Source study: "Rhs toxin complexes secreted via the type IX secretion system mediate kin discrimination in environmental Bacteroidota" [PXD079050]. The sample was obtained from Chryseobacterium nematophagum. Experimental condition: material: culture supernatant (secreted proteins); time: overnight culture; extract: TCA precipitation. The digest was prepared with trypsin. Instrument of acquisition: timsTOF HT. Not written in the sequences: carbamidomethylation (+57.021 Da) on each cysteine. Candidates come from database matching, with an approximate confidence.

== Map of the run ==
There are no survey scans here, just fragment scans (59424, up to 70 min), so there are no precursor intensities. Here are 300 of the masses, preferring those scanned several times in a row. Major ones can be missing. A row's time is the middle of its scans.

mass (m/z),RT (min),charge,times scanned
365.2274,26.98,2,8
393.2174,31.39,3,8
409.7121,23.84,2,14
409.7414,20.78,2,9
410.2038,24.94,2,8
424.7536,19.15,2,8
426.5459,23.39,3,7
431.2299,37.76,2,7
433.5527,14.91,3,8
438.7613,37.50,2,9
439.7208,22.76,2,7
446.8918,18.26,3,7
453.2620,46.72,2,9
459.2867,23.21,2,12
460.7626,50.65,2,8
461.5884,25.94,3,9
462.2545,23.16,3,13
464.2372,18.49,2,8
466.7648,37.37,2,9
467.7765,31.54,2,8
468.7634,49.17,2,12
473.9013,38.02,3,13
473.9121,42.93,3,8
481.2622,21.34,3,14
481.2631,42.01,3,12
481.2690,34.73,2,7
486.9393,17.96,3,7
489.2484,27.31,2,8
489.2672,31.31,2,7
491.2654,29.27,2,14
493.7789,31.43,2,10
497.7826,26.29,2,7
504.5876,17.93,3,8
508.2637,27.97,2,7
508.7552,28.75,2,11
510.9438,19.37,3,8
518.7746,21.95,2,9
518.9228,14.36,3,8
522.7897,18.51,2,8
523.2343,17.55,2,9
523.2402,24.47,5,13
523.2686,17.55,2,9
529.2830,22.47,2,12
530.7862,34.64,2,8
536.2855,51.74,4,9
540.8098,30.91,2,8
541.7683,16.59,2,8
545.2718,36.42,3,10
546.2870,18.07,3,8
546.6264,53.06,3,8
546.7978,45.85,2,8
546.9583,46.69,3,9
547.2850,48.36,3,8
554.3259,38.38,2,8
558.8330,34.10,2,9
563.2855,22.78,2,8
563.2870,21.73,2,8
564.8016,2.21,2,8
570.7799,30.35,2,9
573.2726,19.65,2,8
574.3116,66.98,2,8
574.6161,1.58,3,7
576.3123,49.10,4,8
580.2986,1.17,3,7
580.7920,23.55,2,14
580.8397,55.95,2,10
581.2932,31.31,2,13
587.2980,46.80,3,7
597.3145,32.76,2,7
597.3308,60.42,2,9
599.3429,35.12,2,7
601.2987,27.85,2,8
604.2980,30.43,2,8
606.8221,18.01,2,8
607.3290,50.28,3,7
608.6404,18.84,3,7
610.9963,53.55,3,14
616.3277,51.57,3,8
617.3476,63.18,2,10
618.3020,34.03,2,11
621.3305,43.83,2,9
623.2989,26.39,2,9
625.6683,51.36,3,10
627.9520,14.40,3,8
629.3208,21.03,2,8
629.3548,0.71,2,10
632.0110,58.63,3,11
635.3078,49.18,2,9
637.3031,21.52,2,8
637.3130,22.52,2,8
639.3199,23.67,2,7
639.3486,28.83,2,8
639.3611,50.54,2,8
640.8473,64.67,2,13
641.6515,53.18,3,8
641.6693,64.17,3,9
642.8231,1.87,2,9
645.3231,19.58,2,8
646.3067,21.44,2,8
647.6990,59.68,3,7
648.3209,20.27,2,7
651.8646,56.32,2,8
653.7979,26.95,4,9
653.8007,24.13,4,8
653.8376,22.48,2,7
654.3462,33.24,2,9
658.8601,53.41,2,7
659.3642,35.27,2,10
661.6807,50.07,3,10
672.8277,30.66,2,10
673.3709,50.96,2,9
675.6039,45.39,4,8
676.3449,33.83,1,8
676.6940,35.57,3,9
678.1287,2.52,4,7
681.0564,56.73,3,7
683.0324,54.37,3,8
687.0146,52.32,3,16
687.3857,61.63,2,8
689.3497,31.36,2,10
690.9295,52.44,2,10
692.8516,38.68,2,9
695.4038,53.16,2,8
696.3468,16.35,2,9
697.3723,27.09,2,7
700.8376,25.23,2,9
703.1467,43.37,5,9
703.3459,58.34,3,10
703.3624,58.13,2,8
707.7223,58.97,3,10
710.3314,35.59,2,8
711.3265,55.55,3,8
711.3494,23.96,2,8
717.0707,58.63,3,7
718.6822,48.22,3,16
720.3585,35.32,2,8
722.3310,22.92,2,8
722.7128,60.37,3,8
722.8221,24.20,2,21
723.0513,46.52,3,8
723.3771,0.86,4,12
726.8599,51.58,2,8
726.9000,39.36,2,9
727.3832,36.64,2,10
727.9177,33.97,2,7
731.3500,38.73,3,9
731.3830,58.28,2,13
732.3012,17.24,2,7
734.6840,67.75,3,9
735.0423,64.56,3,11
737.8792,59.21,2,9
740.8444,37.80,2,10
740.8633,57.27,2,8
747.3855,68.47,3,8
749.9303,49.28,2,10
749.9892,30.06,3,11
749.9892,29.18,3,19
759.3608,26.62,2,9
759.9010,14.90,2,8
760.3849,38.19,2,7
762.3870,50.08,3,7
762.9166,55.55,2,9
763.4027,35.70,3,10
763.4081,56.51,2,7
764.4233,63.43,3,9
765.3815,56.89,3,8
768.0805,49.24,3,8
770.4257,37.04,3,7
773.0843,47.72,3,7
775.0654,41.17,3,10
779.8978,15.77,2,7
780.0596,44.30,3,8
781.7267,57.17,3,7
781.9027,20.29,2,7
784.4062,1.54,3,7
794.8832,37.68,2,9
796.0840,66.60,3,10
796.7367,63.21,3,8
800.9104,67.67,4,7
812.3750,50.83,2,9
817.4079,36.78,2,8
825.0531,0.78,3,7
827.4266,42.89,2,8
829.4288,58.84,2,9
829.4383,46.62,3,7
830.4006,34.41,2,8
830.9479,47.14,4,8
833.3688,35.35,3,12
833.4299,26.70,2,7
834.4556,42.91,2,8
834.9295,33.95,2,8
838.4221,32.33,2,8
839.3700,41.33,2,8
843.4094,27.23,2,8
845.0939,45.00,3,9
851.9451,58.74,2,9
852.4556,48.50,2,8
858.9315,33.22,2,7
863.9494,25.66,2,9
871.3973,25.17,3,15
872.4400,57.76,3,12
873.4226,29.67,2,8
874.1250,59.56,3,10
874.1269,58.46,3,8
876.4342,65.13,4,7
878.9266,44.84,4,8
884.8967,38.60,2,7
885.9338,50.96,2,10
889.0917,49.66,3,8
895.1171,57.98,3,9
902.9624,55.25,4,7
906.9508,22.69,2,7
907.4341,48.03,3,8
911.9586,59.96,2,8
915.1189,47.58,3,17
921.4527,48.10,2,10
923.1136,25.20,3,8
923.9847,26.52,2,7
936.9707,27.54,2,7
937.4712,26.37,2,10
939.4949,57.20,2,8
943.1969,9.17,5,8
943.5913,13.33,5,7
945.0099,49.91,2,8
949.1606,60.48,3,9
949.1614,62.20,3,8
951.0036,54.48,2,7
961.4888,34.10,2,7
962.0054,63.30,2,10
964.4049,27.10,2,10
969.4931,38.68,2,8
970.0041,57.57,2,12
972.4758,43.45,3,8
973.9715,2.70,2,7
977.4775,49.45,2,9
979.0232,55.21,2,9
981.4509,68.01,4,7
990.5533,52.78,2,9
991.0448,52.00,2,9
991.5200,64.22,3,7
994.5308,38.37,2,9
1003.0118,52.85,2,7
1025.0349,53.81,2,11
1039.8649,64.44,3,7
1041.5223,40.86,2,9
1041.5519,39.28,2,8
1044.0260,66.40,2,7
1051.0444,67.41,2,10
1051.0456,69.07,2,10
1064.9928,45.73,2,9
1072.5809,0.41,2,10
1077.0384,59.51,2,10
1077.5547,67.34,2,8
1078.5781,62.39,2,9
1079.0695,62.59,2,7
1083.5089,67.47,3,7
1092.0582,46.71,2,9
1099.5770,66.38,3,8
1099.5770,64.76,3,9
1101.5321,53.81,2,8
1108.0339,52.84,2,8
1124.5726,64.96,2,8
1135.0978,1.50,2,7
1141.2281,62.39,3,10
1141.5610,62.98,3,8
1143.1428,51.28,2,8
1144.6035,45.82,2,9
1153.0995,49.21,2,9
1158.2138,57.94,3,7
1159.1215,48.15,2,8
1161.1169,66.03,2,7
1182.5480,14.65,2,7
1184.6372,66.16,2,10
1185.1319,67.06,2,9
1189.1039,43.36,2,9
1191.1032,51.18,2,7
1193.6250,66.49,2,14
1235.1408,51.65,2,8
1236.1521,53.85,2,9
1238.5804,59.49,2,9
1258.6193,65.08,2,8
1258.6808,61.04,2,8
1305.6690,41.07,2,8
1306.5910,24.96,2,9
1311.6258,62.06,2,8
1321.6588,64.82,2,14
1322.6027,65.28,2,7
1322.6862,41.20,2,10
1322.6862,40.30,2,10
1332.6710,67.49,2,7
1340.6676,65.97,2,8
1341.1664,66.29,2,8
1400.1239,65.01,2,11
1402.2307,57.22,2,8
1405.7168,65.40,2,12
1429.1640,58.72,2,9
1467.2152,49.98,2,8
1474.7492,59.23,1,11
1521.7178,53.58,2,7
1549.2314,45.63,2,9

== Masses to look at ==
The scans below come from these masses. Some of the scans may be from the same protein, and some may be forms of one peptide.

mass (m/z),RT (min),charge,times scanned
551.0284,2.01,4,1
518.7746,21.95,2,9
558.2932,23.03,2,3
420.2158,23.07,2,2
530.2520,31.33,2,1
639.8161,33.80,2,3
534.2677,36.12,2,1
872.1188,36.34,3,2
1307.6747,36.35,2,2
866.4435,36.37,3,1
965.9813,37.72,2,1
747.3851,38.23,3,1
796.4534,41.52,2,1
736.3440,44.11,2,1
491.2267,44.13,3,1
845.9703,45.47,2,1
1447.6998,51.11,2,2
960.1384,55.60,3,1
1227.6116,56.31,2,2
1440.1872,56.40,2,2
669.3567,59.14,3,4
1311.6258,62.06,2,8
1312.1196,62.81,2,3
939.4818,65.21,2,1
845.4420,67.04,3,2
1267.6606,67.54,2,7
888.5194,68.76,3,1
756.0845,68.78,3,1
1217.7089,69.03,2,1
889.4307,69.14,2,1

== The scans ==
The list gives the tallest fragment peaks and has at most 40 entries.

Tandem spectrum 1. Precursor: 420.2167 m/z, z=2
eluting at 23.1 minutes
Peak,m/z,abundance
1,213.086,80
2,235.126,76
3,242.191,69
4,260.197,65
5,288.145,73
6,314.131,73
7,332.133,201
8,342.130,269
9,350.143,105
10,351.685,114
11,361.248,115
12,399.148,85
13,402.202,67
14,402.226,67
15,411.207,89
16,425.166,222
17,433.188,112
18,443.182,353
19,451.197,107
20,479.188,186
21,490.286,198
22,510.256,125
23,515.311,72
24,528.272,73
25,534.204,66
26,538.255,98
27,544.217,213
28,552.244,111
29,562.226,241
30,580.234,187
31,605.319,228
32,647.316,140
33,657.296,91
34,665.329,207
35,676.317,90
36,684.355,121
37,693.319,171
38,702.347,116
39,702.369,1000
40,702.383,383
Ranked matches:
1) HPDETLK | 99%
Protein: Uncharacterized protein (D1631_02955, A0A3M7LFL7)
Assignments: [(213.086, "int. PD"), (260.197, "y2"), (332.133, "b3-H2O"), (342.130, "int. PDE"), (350.143, "b3"), (351.685, "y6 2+"), (361.248, "y3"), (411.207, "precursor-H2O 2+"), (479.188, "b4"), (490.286, "y4"), (552.244, "a5"), (562.226, "b5-H2O"), (580.234, "b5"), (605.319, "y5"), (665.329, "a6"), (684.355, "y6-H2O"), (693.319, "b6"), (702.369, "y6")]

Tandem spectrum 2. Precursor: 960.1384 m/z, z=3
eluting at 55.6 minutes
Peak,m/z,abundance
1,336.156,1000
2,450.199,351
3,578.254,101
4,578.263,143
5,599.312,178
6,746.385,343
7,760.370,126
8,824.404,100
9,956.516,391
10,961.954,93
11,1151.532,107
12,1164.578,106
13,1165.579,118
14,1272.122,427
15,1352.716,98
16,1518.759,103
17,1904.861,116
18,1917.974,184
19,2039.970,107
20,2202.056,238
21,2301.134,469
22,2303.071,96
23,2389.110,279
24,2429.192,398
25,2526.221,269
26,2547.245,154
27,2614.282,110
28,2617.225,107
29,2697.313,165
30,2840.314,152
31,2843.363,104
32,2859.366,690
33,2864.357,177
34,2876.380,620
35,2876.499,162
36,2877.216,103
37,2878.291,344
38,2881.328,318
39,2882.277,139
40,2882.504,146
Ranked matches:
1) AGKNEVFPIPLDAMNQSNGAFVQNPGY | 90%
Protein: RagB/SusD family nutrient uptake outer membrane protein (D1632_13010, A0A3M7L919)
Assignments: [(336.156, "y3"), (450.199, "y4"), (578.254, "y5"), (599.312, "b6"), (746.385, "b7"), (824.404, "y7"), (956.516, "b9"), (1272.122, "b24 2+"), (1352.716, "b13"), (1904.861, "y18-H2O"), (2202.056, "b21"), (2301.134, "b22"), (2429.192, "b23"), (2526.221, "b24-NH3"), (2697.313, "b26")]

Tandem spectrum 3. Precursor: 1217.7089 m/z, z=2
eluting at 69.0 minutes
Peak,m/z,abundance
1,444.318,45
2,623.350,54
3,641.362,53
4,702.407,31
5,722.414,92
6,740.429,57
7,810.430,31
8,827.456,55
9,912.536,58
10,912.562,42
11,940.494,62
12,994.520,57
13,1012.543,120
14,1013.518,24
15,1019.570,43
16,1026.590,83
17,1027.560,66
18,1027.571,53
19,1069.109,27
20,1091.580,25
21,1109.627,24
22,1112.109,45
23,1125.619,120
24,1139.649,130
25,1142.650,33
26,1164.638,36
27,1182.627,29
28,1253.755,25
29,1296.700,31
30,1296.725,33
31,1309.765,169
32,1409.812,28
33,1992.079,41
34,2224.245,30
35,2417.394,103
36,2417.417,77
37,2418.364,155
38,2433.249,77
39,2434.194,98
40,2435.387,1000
Ranked matches:
1) IVSVNQVSNALGIINPIEEIIAK | 99%
Protein: Cysteine desulfurase (D1632_02830, A0A3M7LFP8)
Assignments: [(444.318, "y4"), (623.350, "b6-H2O"), (641.362, "b6"), (702.407, "y6"), (722.414, "b7-H2O"), (740.429, "b7"), (810.430, "b8-NH3"), (827.456, "b8"), (912.536, "y8"), (994.520, "b10-H2O"), (1012.543, "b10"), (1026.590, "y9"), (1125.619, "b11"), (1139.649, "y10"), (1164.638, "b12-H2O"), (1182.627, "b12"), (1309.765, "y12")]

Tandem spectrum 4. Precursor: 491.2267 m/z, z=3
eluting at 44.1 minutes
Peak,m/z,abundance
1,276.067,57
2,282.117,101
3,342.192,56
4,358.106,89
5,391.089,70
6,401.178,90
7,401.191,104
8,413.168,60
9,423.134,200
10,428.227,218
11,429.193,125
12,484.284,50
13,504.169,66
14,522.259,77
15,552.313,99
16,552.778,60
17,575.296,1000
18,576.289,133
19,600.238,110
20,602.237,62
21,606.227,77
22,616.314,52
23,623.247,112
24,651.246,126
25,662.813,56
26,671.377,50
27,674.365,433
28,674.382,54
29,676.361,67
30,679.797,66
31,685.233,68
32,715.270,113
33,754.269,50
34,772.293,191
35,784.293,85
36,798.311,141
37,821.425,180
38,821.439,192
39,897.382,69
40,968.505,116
Ranked matches:
1) LDCDFFVFSGHK | 99%
Protein: Cysteine desulfurase (D1632_02830, A0A3M7LFP8)
Assignments: [(276.067, "int. DC"), (423.134, "int. CDF"), (428.227, "y4"), (575.296, "y5"), (623.247, "a5"), (651.246, "b5"), (674.365, "y6"), (679.797, "y11 2+"), (798.311, "b6"), (821.425, "y7"), (897.382, "b7"), (968.505, "y8")]

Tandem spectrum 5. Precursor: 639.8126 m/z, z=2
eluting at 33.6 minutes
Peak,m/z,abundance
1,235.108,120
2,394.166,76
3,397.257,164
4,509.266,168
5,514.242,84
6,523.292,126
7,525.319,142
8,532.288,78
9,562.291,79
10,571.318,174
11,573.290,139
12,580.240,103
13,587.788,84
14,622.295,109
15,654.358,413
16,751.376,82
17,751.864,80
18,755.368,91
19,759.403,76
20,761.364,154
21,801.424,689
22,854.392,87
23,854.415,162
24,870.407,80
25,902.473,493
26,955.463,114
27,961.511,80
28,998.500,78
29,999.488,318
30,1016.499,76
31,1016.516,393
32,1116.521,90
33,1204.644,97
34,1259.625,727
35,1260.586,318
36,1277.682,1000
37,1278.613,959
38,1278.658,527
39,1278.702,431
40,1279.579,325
Ranked matches:
1) DFNTFEQHLK | 99%
Protein: S1/P1 Nuclease (D1632_11475, A0A3M7L8B2)
Assignments: [(235.108, "a2"), (397.257, "y3"), (525.319, "y4"), (573.290, "y9-H2O 2+"), (654.358, "y5"), (801.424, "y6"), (902.473, "y7"), (998.500, "y8-H2O"), (999.488, "y8-NH3"), (1016.516, "y8"), (1278.613, "precursor")]

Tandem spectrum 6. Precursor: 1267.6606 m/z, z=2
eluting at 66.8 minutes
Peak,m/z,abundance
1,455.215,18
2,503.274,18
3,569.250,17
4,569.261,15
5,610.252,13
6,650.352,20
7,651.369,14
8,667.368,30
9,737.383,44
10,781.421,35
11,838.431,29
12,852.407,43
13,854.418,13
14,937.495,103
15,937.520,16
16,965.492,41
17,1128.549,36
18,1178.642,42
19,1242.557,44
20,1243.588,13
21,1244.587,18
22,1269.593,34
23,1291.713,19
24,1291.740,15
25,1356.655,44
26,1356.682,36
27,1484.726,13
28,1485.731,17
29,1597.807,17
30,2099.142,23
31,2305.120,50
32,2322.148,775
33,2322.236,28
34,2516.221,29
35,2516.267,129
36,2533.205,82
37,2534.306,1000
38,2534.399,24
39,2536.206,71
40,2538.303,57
Ranked matches:
1) VIPIDENGVLQLDYLDSFLNEK | 99%
Protein: Cysteine desulfurase (D1632_02830, A0A3M7LFP8)
Assignments: [(455.215, "int. PIDE"), (503.274, "y4"), (650.352, "y5"), (667.368, "b6"), (737.383, "y6"), (781.421, "b7"), (838.431, "b8"), (852.407, "y7"), (937.495, "b9"), (965.492, "y8"), (1128.549, "y9"), (1178.642, "b11"), (1243.588, "y10"), (1244.587, "y10 iso1"), (1291.713, "b12"), (1356.655, "y11"), (1484.726, "y12"), (1485.731, "y12 iso1"), (1597.807, "y13"), (2305.120, "y20-NH3"), (2322.148, "y20"), (2534.306, "precursor")]

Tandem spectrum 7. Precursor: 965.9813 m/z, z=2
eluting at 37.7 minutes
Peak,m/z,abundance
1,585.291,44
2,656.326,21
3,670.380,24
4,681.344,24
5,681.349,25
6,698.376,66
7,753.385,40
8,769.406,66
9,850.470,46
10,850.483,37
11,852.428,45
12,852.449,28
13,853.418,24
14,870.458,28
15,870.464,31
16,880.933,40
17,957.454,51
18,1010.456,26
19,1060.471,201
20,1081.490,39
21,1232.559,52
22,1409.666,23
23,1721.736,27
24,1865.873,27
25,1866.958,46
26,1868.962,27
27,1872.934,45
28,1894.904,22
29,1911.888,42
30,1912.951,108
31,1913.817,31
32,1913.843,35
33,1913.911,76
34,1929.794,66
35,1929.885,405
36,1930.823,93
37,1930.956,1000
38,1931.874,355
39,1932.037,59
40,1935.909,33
Ranked matches:
1) GIHTLSQLATEEM[Oxidation]EISR | 90%
Protein: Cysteine desulfurase (D1632_02830, A0A3M7LFP8)
Assignments: [(850.483, "b8"), (880.933, "y15 2+"), (1010.456, "y8"), (1081.490, "y9"), (1409.666, "y12"), (1930.956, "precursor")]
Likely also present: IVEENIATPEQVDDAMR [z=2] - b5 585.291, b6 698.376, b8 870.464, y11 1232.559

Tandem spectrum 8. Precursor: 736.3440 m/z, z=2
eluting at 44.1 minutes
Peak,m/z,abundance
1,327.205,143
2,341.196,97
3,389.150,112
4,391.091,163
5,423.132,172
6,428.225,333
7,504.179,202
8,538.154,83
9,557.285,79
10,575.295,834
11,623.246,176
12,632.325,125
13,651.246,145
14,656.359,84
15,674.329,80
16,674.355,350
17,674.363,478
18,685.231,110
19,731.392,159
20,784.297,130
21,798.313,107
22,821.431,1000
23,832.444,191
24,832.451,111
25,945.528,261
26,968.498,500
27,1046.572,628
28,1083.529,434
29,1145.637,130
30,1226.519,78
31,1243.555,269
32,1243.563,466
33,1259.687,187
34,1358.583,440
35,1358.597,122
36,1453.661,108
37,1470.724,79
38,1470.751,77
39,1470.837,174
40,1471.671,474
The same neutral mass as scan 4, in a different charge state and at about the same time. Shared peaks include scan 4's b5, b6, y4, y5, y6, y7 and y8.
Ranked matches:
1) LDCDFFVFSGHK | 99%
Protein: Cysteine desulfurase (D1632_02830, A0A3M7LFP8)
Assignments: [(341.196, "y3"), (389.150, "b3"), (391.091, "int. DCD"), (423.132, "int. CDF"), (428.225, "y4"), (504.179, "b4"), (557.285, "y5-H2O"), (575.295, "y5"), (623.246, "a5"), (651.246, "b5"), (656.359, "y6-H2O"), (674.363, "y6"), (798.313, "b6"), (821.431, "y7"), (968.498, "y8"), (1083.529, "y9"), (1243.555, "y10"), (1358.583, "y11"), (1471.671, "precursor")]
Likely also present: IVNVTLTVDEQLK [z=2] - b3 327.205, y5 632.325, y6 731.392, y7 832.444, y8 945.528, y9 1046.572, y10 1145.637, y11 1259.687

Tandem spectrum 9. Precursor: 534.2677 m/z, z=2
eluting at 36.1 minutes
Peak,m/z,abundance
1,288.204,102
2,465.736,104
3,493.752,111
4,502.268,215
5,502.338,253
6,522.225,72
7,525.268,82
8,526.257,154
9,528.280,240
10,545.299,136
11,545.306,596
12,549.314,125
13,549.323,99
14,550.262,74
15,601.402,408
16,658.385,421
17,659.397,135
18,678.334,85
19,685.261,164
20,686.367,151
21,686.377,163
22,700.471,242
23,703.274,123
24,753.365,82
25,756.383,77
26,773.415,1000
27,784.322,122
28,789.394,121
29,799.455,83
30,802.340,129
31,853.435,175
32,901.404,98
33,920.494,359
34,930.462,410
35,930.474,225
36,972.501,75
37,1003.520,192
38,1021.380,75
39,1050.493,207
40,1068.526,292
Ranked matches:
1) M[Oxidation]FDIQEIR | 99%
Protein: Cysteine desulfurase (D1632_02830, A0A3M7LFP8)
Assignments: [(288.204, "y2"), (502.268, "precursor-CH4SO 2+"), (525.268, "precursor-H2O 2+"), (528.280, "y4-NH3"), (545.306, "y4"), (658.385, "y5"), (756.383, "y6-NH3"), (773.415, "y6"), (920.494, "y7")]

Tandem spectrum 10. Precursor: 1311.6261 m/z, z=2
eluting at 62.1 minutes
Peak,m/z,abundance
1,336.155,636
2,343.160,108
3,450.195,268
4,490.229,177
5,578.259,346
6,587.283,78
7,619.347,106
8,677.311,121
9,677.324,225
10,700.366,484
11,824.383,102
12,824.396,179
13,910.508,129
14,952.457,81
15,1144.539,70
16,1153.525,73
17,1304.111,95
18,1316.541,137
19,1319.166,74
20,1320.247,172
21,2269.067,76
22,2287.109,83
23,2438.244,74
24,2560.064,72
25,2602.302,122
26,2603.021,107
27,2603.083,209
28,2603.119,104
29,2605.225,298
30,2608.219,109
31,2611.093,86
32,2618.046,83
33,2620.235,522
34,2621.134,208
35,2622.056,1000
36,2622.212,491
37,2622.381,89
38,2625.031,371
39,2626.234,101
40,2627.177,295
Relative to scan 2, this peptide measures about 256.16 Da lighter. Recurring here: that scan's y3, y4, y5 and y7. Shifted by that mass: scan 2's b6 to 343.160 (b3 here), b7 to 490.229 (b4 here), b9 to 700.366 (b6 here).
Ranked matches:
1) NEVFPIPLDAMNQSNGAFVQNPGY | 99%
Protein: RagB/SusD family nutrient uptake outer membrane protein (D1632_13010, A0A3M7L919)
Assignments: [(336.155, "y3"), (343.160, "b3"), (450.195, "y4"), (490.229, "b4"), (578.259, "y5"), (587.283, "b5"), (677.324, "y6"), (700.366, "b6"), (824.396, "y7"), (910.508, "b8"), (952.457, "y9"), (1153.525, "y11"), (2269.067, "b21-H2O"), (2287.109, "b21"), (2622.212, "precursor")]

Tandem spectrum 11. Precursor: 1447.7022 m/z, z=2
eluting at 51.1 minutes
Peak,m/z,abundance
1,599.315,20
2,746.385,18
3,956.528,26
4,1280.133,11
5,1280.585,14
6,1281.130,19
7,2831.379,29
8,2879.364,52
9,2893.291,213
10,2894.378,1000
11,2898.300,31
Against scan 2, this peptide measures about 16.00 Da heavier. The peaks in common include scan 2's b6, b7 and b9. Shifted by that mass, divided by the ion's charge: scan 2's b24 2+ to 1280.133.
Ranked matches:
1) AGKNEVFPIPLDAM[Oxidation]NQSNGAFVQNPGY | 60%
Protein: RagB/SusD family nutrient uptake outer membrane protein (D1632_13010, A0A3M7L919), if the peptide is right
Assignments: [(599.315, "b6"), (746.385, "b7"), (956.528, "b9"), (1280.133, "b24 2+"), (2894.378, "precursor")]

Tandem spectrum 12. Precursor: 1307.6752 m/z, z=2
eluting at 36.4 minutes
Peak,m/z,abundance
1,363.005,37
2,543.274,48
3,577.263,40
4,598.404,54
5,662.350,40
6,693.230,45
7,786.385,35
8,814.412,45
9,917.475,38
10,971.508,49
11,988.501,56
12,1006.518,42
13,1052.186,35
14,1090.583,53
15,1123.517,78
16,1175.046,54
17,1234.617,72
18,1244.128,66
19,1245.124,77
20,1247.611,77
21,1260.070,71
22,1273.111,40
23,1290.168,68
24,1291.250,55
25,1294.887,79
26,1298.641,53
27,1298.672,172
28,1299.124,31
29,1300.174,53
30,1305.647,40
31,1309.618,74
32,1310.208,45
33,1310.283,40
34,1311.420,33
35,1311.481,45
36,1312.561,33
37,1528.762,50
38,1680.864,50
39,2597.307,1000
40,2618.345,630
Ranked matches:
1) QLVYLDNAATSQKPNSVLEVCHK | 60%
Protein: Cysteine desulfurase (D1632_02830, A0A3M7LFP8), if the peptide is right
Assignments: [(543.274, "y4"), (917.475, "b8"), (971.508, "y8"), (988.501, "b9"), (1234.617, "b22 2+"), (1298.672, "precursor-H2O 2+"), (1680.864, "y15-NH3")]

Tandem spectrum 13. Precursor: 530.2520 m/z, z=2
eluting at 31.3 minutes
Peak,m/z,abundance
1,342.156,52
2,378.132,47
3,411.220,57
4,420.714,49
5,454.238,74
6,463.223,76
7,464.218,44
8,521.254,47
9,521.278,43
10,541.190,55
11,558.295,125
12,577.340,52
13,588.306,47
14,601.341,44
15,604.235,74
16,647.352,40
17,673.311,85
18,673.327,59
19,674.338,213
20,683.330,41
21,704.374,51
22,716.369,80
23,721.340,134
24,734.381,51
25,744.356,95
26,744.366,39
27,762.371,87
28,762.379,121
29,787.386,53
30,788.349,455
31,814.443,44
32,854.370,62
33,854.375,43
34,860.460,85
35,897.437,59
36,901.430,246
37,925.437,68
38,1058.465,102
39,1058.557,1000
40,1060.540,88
Ranked matches:
1) GTIDDFYTK | 99%
Protein: Uncharacterized protein (D1631_02955, A0A3M7LFL7)
Assignments: [(378.132, "int. DDF"), (411.220, "y3"), (521.254, "precursor-H2O 2+"), (541.190, "int. DDFY"), (558.295, "y4"), (673.311, "y5"), (788.349, "y6"), (901.430, "y7")]

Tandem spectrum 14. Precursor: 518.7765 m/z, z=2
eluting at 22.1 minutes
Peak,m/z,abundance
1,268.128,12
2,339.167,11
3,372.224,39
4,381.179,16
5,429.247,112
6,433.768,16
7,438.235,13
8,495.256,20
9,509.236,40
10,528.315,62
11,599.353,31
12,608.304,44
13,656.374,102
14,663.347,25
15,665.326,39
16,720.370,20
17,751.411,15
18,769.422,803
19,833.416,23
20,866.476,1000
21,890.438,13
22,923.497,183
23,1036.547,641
Ranked matches: no confident match

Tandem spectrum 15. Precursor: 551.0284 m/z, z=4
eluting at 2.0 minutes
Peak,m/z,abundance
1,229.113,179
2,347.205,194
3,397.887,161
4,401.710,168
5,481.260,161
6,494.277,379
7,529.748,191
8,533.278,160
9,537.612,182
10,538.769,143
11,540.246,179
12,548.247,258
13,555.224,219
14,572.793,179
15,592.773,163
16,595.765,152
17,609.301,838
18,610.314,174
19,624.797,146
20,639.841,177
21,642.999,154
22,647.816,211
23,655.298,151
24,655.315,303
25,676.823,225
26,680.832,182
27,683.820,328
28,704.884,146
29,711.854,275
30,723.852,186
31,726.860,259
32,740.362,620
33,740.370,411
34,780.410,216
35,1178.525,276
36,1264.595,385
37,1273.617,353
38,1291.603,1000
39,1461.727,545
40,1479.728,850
Ranked matches:
1) ESAHKHFEEITLGIDFTAR | 90%
Protein: FAA hydrolase family protein (D1632_06215, A0A3M7LCI9)
Assignments: [(347.205, "y3"), (494.277, "y4"), (548.247, "b9 2+"), (609.301, "y5"), (655.315, "b11 2+"), (711.854, "b12 2+"), (740.362, "b13 2+"), (1291.603, "b11-H2O"), (1461.727, "b13-H2O"), (1479.728, "b13")]

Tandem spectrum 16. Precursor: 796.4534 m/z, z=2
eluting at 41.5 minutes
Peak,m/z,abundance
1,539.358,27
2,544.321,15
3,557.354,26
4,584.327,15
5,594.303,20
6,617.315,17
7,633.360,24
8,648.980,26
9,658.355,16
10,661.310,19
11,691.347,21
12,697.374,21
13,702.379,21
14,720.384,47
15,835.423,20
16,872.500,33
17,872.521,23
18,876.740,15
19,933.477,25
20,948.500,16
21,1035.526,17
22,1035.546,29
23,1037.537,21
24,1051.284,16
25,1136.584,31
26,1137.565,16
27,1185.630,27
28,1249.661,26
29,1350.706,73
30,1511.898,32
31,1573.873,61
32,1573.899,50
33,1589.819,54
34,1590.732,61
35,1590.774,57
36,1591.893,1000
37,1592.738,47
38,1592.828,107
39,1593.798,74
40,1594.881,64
Ranked matches:
1) KITLTSIDSPEFIK | 99%
Protein: Uncharacterized protein (D1632_18085, A0A3M7L864)
Assignments: [(539.358, "b5-H2O"), (584.327, "b11-H2O 2+"), (633.360, "y5"), (658.355, "b12-NH3 2+"), (702.379, "y6-H2O"), (720.384, "y6"), (835.423, "y7"), (872.500, "b8"), (948.500, "y8"), (1035.526, "y9"), (1136.584, "y10"), (1185.630, "b11"), (1249.661, "y11"), (1350.706, "y12"), (1591.893, "precursor")]

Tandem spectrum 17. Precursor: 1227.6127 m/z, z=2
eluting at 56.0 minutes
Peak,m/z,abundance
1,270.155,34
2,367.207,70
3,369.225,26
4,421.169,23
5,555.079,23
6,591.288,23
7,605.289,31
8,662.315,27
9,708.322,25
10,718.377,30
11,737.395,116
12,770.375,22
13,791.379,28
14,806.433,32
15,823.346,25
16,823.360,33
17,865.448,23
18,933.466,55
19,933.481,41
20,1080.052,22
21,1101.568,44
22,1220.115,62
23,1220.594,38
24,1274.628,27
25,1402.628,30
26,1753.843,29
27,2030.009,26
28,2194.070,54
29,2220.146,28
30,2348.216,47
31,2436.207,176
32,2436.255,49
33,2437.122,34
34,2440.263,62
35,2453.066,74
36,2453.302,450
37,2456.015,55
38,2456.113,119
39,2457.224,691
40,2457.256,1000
Ranked matches: no confident match
Seems to contain ions of: DAAYVAAQNGTIVFVNTLDGSAAGK [z=2] - b4 421.169, y7 605.289, b7 662.315, y8 718.377, y10 933.466

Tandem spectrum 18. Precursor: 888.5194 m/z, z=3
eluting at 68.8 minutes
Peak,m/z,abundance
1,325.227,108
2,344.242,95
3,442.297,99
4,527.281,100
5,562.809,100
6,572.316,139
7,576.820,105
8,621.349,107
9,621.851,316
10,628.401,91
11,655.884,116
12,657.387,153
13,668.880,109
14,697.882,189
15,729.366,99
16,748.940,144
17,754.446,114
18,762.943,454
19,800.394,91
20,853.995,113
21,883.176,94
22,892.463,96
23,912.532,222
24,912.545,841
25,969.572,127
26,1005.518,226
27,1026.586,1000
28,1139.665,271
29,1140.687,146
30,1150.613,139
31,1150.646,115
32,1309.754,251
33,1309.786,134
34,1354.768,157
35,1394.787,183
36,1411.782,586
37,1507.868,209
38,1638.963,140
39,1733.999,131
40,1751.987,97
Against scan 3, the neutral mass is about 229.13 Da heavier. Shared peaks include that scan's y8, y9, y10 and y12. Shifted by that mass: scan 3's b7 to 969.572 (b9 here), b11 to 1354.768 (b13 here), b12 to 1411.782 (b14 here).
Ranked matches:
1) TKIVSVNQVSNALGIINPIEEIIAK | 90%
Protein: Cysteine desulfurase (D1632_02830, A0A3M7LFP8)
Assignments: [(325.227, "b3-H2O"), (442.297, "b4"), (576.820, "b11-H2O 2+"), (621.349, "b12 2+"), (628.401, "b6"), (668.880, "b13-H2O 2+"), (697.882, "b14-NH3 2+"), (762.943, "b15 2+"), (912.545, "y8"), (969.572, "b9"), (1026.586, "y9"), (1139.665, "y10"), (1309.786, "y12"), (1354.768, "b13"), (1394.787, "b14-NH3"), (1411.782, "b14"), (1507.868, "b15-NH3"), (1733.999, "b17-H2O"), (1751.987, "b17")]

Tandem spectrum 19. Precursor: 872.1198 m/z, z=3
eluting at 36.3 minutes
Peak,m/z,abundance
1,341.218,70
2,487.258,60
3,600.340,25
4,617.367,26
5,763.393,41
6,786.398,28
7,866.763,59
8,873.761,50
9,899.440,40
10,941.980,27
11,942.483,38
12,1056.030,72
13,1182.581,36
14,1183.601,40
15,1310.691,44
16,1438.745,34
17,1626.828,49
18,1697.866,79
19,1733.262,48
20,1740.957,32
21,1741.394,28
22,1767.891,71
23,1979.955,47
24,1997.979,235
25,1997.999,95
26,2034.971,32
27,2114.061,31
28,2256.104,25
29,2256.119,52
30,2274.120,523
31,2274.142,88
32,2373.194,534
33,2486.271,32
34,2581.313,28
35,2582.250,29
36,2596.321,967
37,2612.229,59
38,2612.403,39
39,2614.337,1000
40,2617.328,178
Ranked matches:
1) QLVYLDNAATSQKPNSVLEVCHK | 99%
Protein: Cysteine desulfurase (D1632_02830, A0A3M7LFP8)
Assignments: [(341.218, "b3"), (487.258, "b4-NH3"), (600.340, "b5-NH3"), (617.367, "b5"), (763.393, "y13 2+"), (941.980, "y17 2+"), (942.483, "y17 2+ iso1"), (1056.030, "y19 2+"), (1310.691, "y11"), (1438.745, "y12"), (1626.828, "y14"), (1697.866, "y15"), (1979.955, "y18-H2O"), (1997.979, "y18"), (2256.104, "y20-H2O"), (2274.120, "y20"), (2373.194, "y21"), (2486.271, "y22"), (2614.337, "precursor")]

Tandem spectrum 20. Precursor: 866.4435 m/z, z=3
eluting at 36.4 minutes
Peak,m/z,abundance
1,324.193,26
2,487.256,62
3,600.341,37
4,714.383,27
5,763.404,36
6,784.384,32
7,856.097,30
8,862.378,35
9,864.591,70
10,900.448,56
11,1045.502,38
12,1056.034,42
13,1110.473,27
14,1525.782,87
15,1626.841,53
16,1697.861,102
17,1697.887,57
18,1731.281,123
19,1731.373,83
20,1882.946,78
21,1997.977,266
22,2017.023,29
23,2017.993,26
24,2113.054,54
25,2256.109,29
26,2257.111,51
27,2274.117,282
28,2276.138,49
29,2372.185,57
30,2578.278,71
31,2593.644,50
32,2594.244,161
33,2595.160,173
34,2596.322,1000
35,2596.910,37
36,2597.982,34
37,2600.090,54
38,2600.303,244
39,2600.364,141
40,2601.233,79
Compared with scan 19, the neutral mass is about 17.03 Da lighter. The peaks in common include scan 19's y15, y18, y19 2+ and y20. Moved by the same mass: scan 19's b3 to 324.193, b5 to 600.341.
Ranked matches:
1) [Gln->pyro-Glu]-QLVYLDNAATSQKPNSVLEVCHK | 90%
Protein: Cysteine desulfurase (D1632_02830, A0A3M7LFP8)
Assignments: [(324.193, "b3"), (487.256, "b4"), (600.341, "b5"), (900.448, "b8"), (1056.034, "y19 2+"), (1525.782, "y13"), (1697.861, "y15"), (1882.946, "y17"), (1997.977, "y18"), (2256.109, "y20-H2O"), (2257.111, "y20-NH3"), (2274.117, "y20")]

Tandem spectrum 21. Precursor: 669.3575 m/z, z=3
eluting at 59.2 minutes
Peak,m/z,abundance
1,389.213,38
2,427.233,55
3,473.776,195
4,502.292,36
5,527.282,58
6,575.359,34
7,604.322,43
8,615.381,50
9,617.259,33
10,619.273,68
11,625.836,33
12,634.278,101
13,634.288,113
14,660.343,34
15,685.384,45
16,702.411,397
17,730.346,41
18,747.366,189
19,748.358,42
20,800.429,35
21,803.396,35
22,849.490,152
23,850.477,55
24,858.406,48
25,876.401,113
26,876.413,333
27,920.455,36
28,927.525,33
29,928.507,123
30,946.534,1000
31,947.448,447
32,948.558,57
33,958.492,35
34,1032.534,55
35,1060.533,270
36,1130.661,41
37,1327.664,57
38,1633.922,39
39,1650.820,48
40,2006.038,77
Ranked matches:
1) KEDFNLEALPFSLLQNK | 99%
Protein: FAA hydrolase family protein (D1632_06215, A0A3M7LCI9)
Assignments: [(389.213, "y3"), (473.776, "y8 2+"), (502.292, "y4"), (615.381, "y5"), (617.259, "b5-NH3"), (634.288, "b5"), (685.384, "y6-NH3"), (702.411, "y6"), (730.346, "b6-NH3"), (747.366, "b6"), (800.429, "b14-H2O 2+"), (849.490, "y7"), (858.406, "b7-H2O"), (876.413, "b7"), (928.507, "y8-H2O"), (946.534, "y8"), (947.448, "b8"), (1032.534, "a9"), (1060.533, "b9"), (1130.661, "y10"), (1633.922, "y14")]

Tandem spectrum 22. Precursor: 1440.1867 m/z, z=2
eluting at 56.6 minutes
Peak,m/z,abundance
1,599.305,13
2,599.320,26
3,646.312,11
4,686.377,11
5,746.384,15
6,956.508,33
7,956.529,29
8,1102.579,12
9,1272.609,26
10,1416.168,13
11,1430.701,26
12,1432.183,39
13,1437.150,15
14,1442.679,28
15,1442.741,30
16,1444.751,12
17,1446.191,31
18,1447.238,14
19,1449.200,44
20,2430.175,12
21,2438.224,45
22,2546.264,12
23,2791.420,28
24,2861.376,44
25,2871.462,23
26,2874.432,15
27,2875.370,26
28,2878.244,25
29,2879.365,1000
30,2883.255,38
Ranked matches:
1) AGKNEVFPIPLDAMNQSN[Deamidated]GAFVQNPGY | 30%
2) AGKNEVFPIPLDAMNQ[Deamidated]SNGAFVQNPGY | 10%
3) AGKNEVFPIPLDAMNQSNGAFVQ[Deamidated]NPGY | 5%
4) AGKNEVFPIPLDAMN[Deamidated]QSNGAFVQNPGY | 5%
The fragments leave the site open.
Protein: RagB/SusD family nutrient uptake outer membrane protein (D1632_13010, A0A3M7L919), if the peptide is right
Assignments for the first candidate: [(599.320, "b6"), (746.384, "b7"), (956.529, "b9"), (1272.609, "b24 2+"), (2430.175, "b23"), (2879.365, "precursor")]

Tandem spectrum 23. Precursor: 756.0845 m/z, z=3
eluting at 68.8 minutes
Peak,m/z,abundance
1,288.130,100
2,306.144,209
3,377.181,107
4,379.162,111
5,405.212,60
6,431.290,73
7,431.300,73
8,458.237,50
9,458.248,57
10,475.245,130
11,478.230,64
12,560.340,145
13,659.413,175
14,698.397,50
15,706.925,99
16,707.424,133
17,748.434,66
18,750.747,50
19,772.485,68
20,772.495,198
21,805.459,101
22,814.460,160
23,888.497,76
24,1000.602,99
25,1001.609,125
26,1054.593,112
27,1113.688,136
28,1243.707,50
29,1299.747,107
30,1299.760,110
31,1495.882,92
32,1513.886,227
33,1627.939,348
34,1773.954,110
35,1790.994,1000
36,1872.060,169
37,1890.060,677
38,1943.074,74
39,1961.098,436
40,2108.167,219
Ranked matches:
1) ASFAVYNTLGEIDLLVEGVKK | 99%
Protein: Cysteine desulfurase (D1632_02830, A0A3M7LFP8)
Assignments: [(288.130, "b3-H2O"), (306.144, "b3"), (377.181, "b4"), (379.162, "int. YNT"), (405.212, "int. SFAV"), (431.300, "y4"), (458.237, "b5-H2O"), (478.230, "int. VYNT"), (560.340, "y5"), (659.413, "y6"), (698.397, "y13-NH3 2+"), (706.925, "y13 2+"), (707.424, "y13 2+ iso1"), (748.434, "y14-H2O 2+"), (772.495, "y7"), (805.459, "y15-H2O 2+"), (814.460, "y15 2+"), (1000.602, "y9"), (1001.609, "y9 iso1"), (1054.593, "y19 2+"), (1113.688, "y10"), (1299.747, "y12"), (1495.882, "y14-H2O"), (1513.886, "y14"), (1627.939, "y15"), (1773.954, "y16-NH3"), (1790.994, "y16"), (1872.060, "y17-H2O"), (1890.060, "y17"), (1943.074, "y18-H2O"), (1961.098, "y18"), (2108.167, "y19")]

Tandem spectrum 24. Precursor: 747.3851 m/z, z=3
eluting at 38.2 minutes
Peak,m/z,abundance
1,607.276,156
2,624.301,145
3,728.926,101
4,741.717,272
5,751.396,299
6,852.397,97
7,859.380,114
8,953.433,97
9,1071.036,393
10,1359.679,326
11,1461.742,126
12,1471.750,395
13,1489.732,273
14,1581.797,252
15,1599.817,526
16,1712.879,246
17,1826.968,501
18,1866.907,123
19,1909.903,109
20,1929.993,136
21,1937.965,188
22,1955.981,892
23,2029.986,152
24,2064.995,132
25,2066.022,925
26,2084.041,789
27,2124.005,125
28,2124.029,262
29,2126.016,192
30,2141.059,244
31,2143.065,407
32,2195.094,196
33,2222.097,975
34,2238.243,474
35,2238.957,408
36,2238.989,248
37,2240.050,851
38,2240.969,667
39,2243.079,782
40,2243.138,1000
Ranked matches:
1) VGQENIQIHENNLLEYAQK | 90%
Protein: Cysteine desulfurase (D1632_02830, A0A3M7LFP8)
Assignments: [(624.301, "b6-NH3"), (751.396, "y6"), (1071.036, "y18 2+"), (1461.742, "a13"), (1471.750, "y12"), (1489.732, "b13"), (1581.797, "y13-H2O"), (1599.817, "y13"), (1712.879, "y14"), (1937.965, "y16-H2O"), (1955.981, "y16"), (2066.022, "y17-H2O"), (2084.041, "y17"), (2124.029, "y18-NH3"), (2141.059, "y18")]

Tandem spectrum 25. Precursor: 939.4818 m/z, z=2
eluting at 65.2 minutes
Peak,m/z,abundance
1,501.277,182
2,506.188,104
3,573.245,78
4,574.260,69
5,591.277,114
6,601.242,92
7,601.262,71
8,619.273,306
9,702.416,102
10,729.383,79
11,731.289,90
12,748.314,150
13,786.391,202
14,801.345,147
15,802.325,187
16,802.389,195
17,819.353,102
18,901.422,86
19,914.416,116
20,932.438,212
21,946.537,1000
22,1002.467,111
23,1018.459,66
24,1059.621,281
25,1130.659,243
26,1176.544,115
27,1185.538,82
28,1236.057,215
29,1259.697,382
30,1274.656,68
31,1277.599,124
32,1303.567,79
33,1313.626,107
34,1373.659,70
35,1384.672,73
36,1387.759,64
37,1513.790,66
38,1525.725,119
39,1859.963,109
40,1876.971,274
Relative to scan 21, the neutral mass is about 128.10 Da lighter. Recurring here: that scan's y6, y8 and y10. Moved by the same mass: scan 21's b5 to 506.188 (b4 here), b6 to 619.273 (b5 here), b7 to 748.314 (b6 here), b8 to 819.353 (b7 here), b9 to 932.438 (b8 here).
Ranked matches:
1) EDFNLEALPFSLLQNK | 90%
Protein: FAA hydrolase family protein (D1632_06215, A0A3M7LCI9)
Assignments: [(506.188, "b4"), (591.277, "a5"), (601.262, "b5-H2O"), (619.273, "b5"), (702.416, "y6"), (731.289, "b6-NH3"), (748.314, "b6"), (801.345, "b7-H2O"), (802.325, "b7-NH3"), (819.353, "b7"), (932.438, "b8"), (946.537, "y8"), (1059.621, "y9"), (1130.659, "y10"), (1259.697, "y11")]

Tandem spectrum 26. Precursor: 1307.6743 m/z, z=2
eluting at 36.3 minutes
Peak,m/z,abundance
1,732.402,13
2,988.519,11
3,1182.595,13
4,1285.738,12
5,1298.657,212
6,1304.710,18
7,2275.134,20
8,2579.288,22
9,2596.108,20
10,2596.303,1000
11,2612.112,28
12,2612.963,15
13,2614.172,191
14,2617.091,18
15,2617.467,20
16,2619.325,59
Ranked matches:
1) QLVYLDNAATSQKPNSVLEVCHK | 60%
Protein: Cysteine desulfurase (D1632_02830, A0A3M7LFP8), if the peptide is right
Assignments: [(732.402, "b6"), (988.519, "b9"), (1182.595, "y10"), (1298.657, "precursor-H2O 2+")]

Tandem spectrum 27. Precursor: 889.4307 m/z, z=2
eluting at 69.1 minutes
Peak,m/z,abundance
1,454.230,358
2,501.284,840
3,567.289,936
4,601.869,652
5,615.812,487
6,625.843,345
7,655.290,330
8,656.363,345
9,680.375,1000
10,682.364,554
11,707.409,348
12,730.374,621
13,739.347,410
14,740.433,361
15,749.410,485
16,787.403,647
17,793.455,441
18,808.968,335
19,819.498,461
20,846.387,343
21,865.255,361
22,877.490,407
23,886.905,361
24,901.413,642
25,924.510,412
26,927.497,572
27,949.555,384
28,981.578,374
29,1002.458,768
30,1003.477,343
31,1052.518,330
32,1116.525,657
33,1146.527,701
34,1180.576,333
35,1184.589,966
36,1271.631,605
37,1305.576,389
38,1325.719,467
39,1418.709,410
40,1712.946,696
Ranked matches:
1) DMLFSFDEIISFASR | 90%
Protein: FAA hydrolase family protein (D1632_06215, A0A3M7LCI9)
Assignments: [(567.289, "y5"), (680.375, "y6"), (793.455, "y7"), (1184.589, "y10"), (1271.631, "y11"), (1418.709, "y12")]

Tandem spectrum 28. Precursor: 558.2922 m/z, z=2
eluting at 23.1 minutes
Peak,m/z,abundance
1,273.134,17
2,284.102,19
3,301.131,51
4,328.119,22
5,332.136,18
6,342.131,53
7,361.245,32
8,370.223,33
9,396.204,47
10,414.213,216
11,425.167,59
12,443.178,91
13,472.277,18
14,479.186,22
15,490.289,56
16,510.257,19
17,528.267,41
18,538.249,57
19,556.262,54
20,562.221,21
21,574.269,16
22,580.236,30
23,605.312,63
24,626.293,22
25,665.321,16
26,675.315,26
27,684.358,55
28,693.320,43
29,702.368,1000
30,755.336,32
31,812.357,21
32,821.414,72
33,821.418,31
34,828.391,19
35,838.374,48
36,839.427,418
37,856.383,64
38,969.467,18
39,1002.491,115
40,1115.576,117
Against scan 1, the neutral mass is about 276.15 Da heavier. The peaks in common include that scan's y3, y4, y5 and y6. Shifted by that mass: that scan's b3 to 626.293 (b5 here), b4 to 755.336 (b6 here), b5 to 856.383 (b7 here), b6 to 969.467 (b8 here).
Ranked matches:
1) IYHPDETLK | 99%
Protein: Uncharacterized protein (D1631_02955, A0A3M7LFL7)
Assignments: [(273.134, "int. YH-CO"), (301.131, "int. YH"), (342.131, "int. PDE"), (361.245, "y3"), (396.204, "b3-H2O"), (414.213, "b3"), (443.178, "int. PDET"), (472.277, "y4-H2O"), (479.186, "int. HPDE"), (490.289, "y4"), (556.262, "int. PDETL"), (605.312, "y5"), (626.293, "b5"), (684.358, "y6-H2O"), (702.368, "y6"), (755.336, "b6"), (821.414, "y7-H2O"), (828.391, "a7"), (838.374, "b7-H2O"), (839.427, "y7"), (856.383, "b7"), (969.467, "b8"), (1002.491, "y8"), (1115.576, "precursor")]

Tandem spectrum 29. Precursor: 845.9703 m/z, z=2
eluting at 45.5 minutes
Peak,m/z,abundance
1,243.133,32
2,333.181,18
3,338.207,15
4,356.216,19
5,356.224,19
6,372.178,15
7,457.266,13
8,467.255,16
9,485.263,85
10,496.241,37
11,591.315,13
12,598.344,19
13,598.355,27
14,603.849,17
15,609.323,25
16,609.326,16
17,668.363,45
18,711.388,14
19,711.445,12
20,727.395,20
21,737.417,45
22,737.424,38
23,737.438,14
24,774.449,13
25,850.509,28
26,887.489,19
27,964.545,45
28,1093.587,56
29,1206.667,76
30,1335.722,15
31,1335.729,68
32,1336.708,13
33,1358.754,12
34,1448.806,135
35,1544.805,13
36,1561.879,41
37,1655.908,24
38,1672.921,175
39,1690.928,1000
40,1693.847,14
Ranked matches:
1) ELLEIENIKIYGEK | 99%
Protein: Cysteine desulfurase (D1632_02830, A0A3M7LFP8)
Assignments: [(243.133, "b2"), (333.181, "y3"), (338.207, "b3-H2O"), (356.216, "b3"), (372.178, "int. EIE"), (457.266, "a4"), (467.255, "b4-H2O"), (485.263, "b4"), (496.241, "y4"), (591.315, "y5-H2O"), (598.344, "b5"), (598.355, "b10 2+"), (603.849, "y10 2+"), (609.326, "y5"), (668.363, "y11 2+"), (727.395, "b6"), (737.417, "y6"), (850.509, "y7"), (964.545, "y8"), (1093.587, "y9"), (1206.667, "y10"), (1335.722, "y11"), (1358.754, "b11"), (1448.806, "y12"), (1544.805, "b13"), (1561.879, "y13"), (1690.928, "precursor")]

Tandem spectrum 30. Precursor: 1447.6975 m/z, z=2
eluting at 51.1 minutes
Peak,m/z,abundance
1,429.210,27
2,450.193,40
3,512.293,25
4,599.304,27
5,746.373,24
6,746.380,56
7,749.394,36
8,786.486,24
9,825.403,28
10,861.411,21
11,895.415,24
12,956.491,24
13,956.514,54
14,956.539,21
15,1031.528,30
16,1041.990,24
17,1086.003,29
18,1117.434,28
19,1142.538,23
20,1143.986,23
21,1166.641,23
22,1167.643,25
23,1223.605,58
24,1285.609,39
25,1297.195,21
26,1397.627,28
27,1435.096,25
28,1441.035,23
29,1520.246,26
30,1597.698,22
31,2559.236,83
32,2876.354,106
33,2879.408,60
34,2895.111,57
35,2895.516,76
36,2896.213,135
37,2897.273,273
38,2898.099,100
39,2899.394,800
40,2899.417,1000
Compared with scan 2, this peptide measures about 15.99 Da heavier. Shared peaks include that scan's b6, b7, b9 and y4.
Ranked matches:
1) AGKNEVFPIPLDAM[Oxidation]NQSNGAFVQNPGY | 90%
Protein: RagB/SusD family nutrient uptake outer membrane protein (D1632_13010, A0A3M7L919)
Assignments: [(450.193, "y4"), (599.304, "b6"), (746.380, "b7"), (825.403, "b8-H2O"), (895.415, "y8"), (956.514, "b9"), (1166.641, "b11"), (1167.643, "b11 iso1"), (2559.236, "b24")]

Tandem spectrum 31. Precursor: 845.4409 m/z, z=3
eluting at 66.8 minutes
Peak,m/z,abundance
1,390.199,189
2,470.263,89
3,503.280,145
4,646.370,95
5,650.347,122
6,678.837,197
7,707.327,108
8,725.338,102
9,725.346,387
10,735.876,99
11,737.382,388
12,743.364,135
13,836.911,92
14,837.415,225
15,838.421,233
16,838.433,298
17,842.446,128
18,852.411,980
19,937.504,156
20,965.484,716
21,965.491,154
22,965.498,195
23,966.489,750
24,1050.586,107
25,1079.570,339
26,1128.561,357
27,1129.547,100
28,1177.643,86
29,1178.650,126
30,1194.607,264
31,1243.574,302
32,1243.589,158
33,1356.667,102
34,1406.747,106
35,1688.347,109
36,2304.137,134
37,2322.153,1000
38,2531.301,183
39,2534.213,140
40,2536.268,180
The same neutral mass as scan 6, in a different charge state and at about the same time. Shared peaks include scan 6's y5, y6, y7, y8, y9, y10, y11 and y20.
Ranked matches:
1) VIPIDENGVLQLDYLDSFLNEK | 99%
Protein: Cysteine desulfurase (D1632_02830, A0A3M7LFP8)
Assignments: [(390.199, "y3"), (470.263, "int. LQLD"), (503.280, "y4"), (650.347, "y5"), (678.837, "y11 2+"), (737.382, "y6"), (838.433, "b8"), (852.411, "y7"), (937.504, "b9"), (965.491, "y8"), (1050.586, "b10"), (1128.561, "y9"), (1178.650, "b11"), (1243.589, "y10"), (1356.667, "y11"), (1406.747, "b13"), (2304.137, "y20-H2O"), (2322.153, "y20")]

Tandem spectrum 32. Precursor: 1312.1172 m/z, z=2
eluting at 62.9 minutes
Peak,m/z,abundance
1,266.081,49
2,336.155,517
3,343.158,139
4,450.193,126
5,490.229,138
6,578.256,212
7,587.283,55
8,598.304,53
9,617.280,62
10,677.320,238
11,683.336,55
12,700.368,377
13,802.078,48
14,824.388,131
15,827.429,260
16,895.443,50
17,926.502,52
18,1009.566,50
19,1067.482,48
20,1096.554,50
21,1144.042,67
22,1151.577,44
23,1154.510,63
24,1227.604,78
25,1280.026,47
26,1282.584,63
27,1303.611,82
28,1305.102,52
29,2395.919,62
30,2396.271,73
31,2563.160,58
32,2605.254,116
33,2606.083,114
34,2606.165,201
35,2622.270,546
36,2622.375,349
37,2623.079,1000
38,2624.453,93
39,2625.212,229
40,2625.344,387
Against scan 10, this peptide measures about 0.98 Da heavier. Recurring here: scan 10's b4, b5, b6, y3, y4, y5, y6 and y7. Moved by the same mass: that scan's y11 to 1154.510.
Ranked matches:
1) NEVFPIPLDAMNQSN[Deamidated]GAFVQNPGY | 95%
Protein: RagB/SusD family nutrient uptake outer membrane protein (D1632_13010, A0A3M7L919)
Assignments: [(336.155, "y3"), (343.158, "b3"), (450.193, "y4"), (490.229, "b4"), (578.256, "y5"), (587.283, "b5"), (677.320, "y6"), (683.336, "b6-NH3"), (700.368, "b6"), (824.388, "y7"), (895.443, "y8"), (1067.482, "y10"), (1096.554, "b10"), (1154.510, "y11"), (1227.604, "b11"), (1282.584, "y12"), (1303.611, "precursor-NH3 2+")]

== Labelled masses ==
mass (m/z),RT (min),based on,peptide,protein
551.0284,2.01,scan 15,ESAHKHFEEITLGIDFTAR,FAA hydrolase family protein (A0A3M7LCI9)
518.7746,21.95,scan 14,unknown,-
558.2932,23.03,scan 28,IYHPDETLK,Uncharacterized protein (A0A3M7LFL7)
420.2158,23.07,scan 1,HPDETLK,Uncharacterized protein (A0A3M7LFL7)
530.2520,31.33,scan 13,GTIDDFYTK,Uncharacterized protein (A0A3M7LFL7)
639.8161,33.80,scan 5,DFNTFEQHLK,S1/P1 Nuclease (A0A3M7L8B2)
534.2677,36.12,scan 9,M[Oxidation]FDIQEIR,Cysteine desulfurase (A0A3M7LFP8)
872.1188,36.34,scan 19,QLVYLDNAATSQKPNSVLEVCHK,Cysteine desulfurase (A0A3M7LFP8)
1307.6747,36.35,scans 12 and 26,QLVYLDNAATSQKPNSVLEVCHK (uncertain),"Cysteine desulfurase (A0A3M7LFP8), if the peptide is right"
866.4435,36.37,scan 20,[Gln->pyro-Glu]-QLVYLDNAATSQKPNSVLEVCHK,Cysteine desulfurase (A0A3M7LFP8)
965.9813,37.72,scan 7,GIHTLSQLATEEM[Oxidation]EISR,Cysteine desulfurase (A0A3M7LFP8)
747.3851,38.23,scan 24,VGQENIQIHENNLLEYAQK,Cysteine desulfurase (A0A3M7LFP8)
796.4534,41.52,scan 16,KITLTSIDSPEFIK,Uncharacterized protein (A0A3M7L864)
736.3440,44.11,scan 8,LDCDFFVFSGHK,Cysteine desulfurase (A0A3M7LFP8)
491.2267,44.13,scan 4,LDCDFFVFSGHK,Cysteine desulfurase (A0A3M7LFP8)
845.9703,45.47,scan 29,ELLEIENIKIYGEK,Cysteine desulfurase (A0A3M7LFP8)
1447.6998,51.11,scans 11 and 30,AGKNEVFPIPLDAM[Oxidation]NQSNGAFVQNPGY,RagB/SusD family nutrient uptake outer membrane protein (A0A3M7L919)
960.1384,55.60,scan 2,AGKNEVFPIPLDAMNQSNGAFVQNPGY,RagB/SusD family nutrient uptake outer membrane protein (A0A3M7L919)
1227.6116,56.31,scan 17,unknown,-
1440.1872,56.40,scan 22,AGKNEVFPIPLDAMNQSN[Deamidated]GAFVQNPGY (only a guess),"RagB/SusD family nutrient uptake outer membrane protein (A0A3M7L919), if the peptide is right"
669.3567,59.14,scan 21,KEDFNLEALPFSLLQNK,FAA hydrolase family protein (A0A3M7LCI9)
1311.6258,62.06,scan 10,NEVFPIPLDAMNQSNGAFVQNPGY,RagB/SusD family nutrient uptake outer membrane protein (A0A3M7L919)
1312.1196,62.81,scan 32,NEVFPIPLDAMNQSN[Deamidated]GAFVQNPGY,RagB/SusD family nutrient uptake outer membrane protein (A0A3M7L919)
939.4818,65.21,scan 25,EDFNLEALPFSLLQNK,FAA hydrolase family protein (A0A3M7LCI9)
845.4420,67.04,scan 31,VIPIDENGVLQLDYLDSFLNEK,Cysteine desulfurase (A0A3M7LFP8)
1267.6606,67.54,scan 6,VIPIDENGVLQLDYLDSFLNEK,Cysteine desulfurase (A0A3M7LFP8)
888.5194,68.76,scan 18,TKIVSVNQVSNALGIINPIEEIIAK,Cysteine desulfurase (A0A3M7LFP8)
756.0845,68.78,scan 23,ASFAVYNTLGEIDLLVEGVKK,Cysteine desulfurase (A0A3M7LFP8)
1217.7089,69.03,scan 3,IVSVNQVSNALGIINPIEEIIAK,Cysteine desulfurase (A0A3M7LFP8)
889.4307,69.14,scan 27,DMLFSFDEIISFASR,FAA hydrolase family protein (A0A3M7LCI9)

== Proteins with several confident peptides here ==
- Scans 1, 13 and 28: 3 peptides of Uncharacterized protein (D1631_02955, A0A3M7LFL7). These scans cover residues 7-15 and 122-130 of its 153 residues.
- Scans 2, 10, 30 and 32: 2 peptides of RagB/SusD family nutrient uptake outer membrane protein (D1632_13010, A0A3M7L919). These scans cover residues 445-471 of its 471 residues. Scans 11 and 22 may belong here too.
- Scans 3, 4, 6, 7, 8, 9, 18, 19, 20, 23, 24, 29 and 31: 10 peptides of Cysteine desulfurase (D1632_02830, A0A3M7LFP8). These scans cover residues 1-8, 22-44, 56-72, 141-187, 214-225, 295-327 and 380-400 of its 406 residues. Scans 12 and 26 may belong here too.
- Scans 15, 21, 25 and 27: 4 peptides of FAA hydrolase family protein (D1632_06215, A0A3M7LCI9). These scans cover residues 70-88, 119-135 and 145-159 of its 201 residues.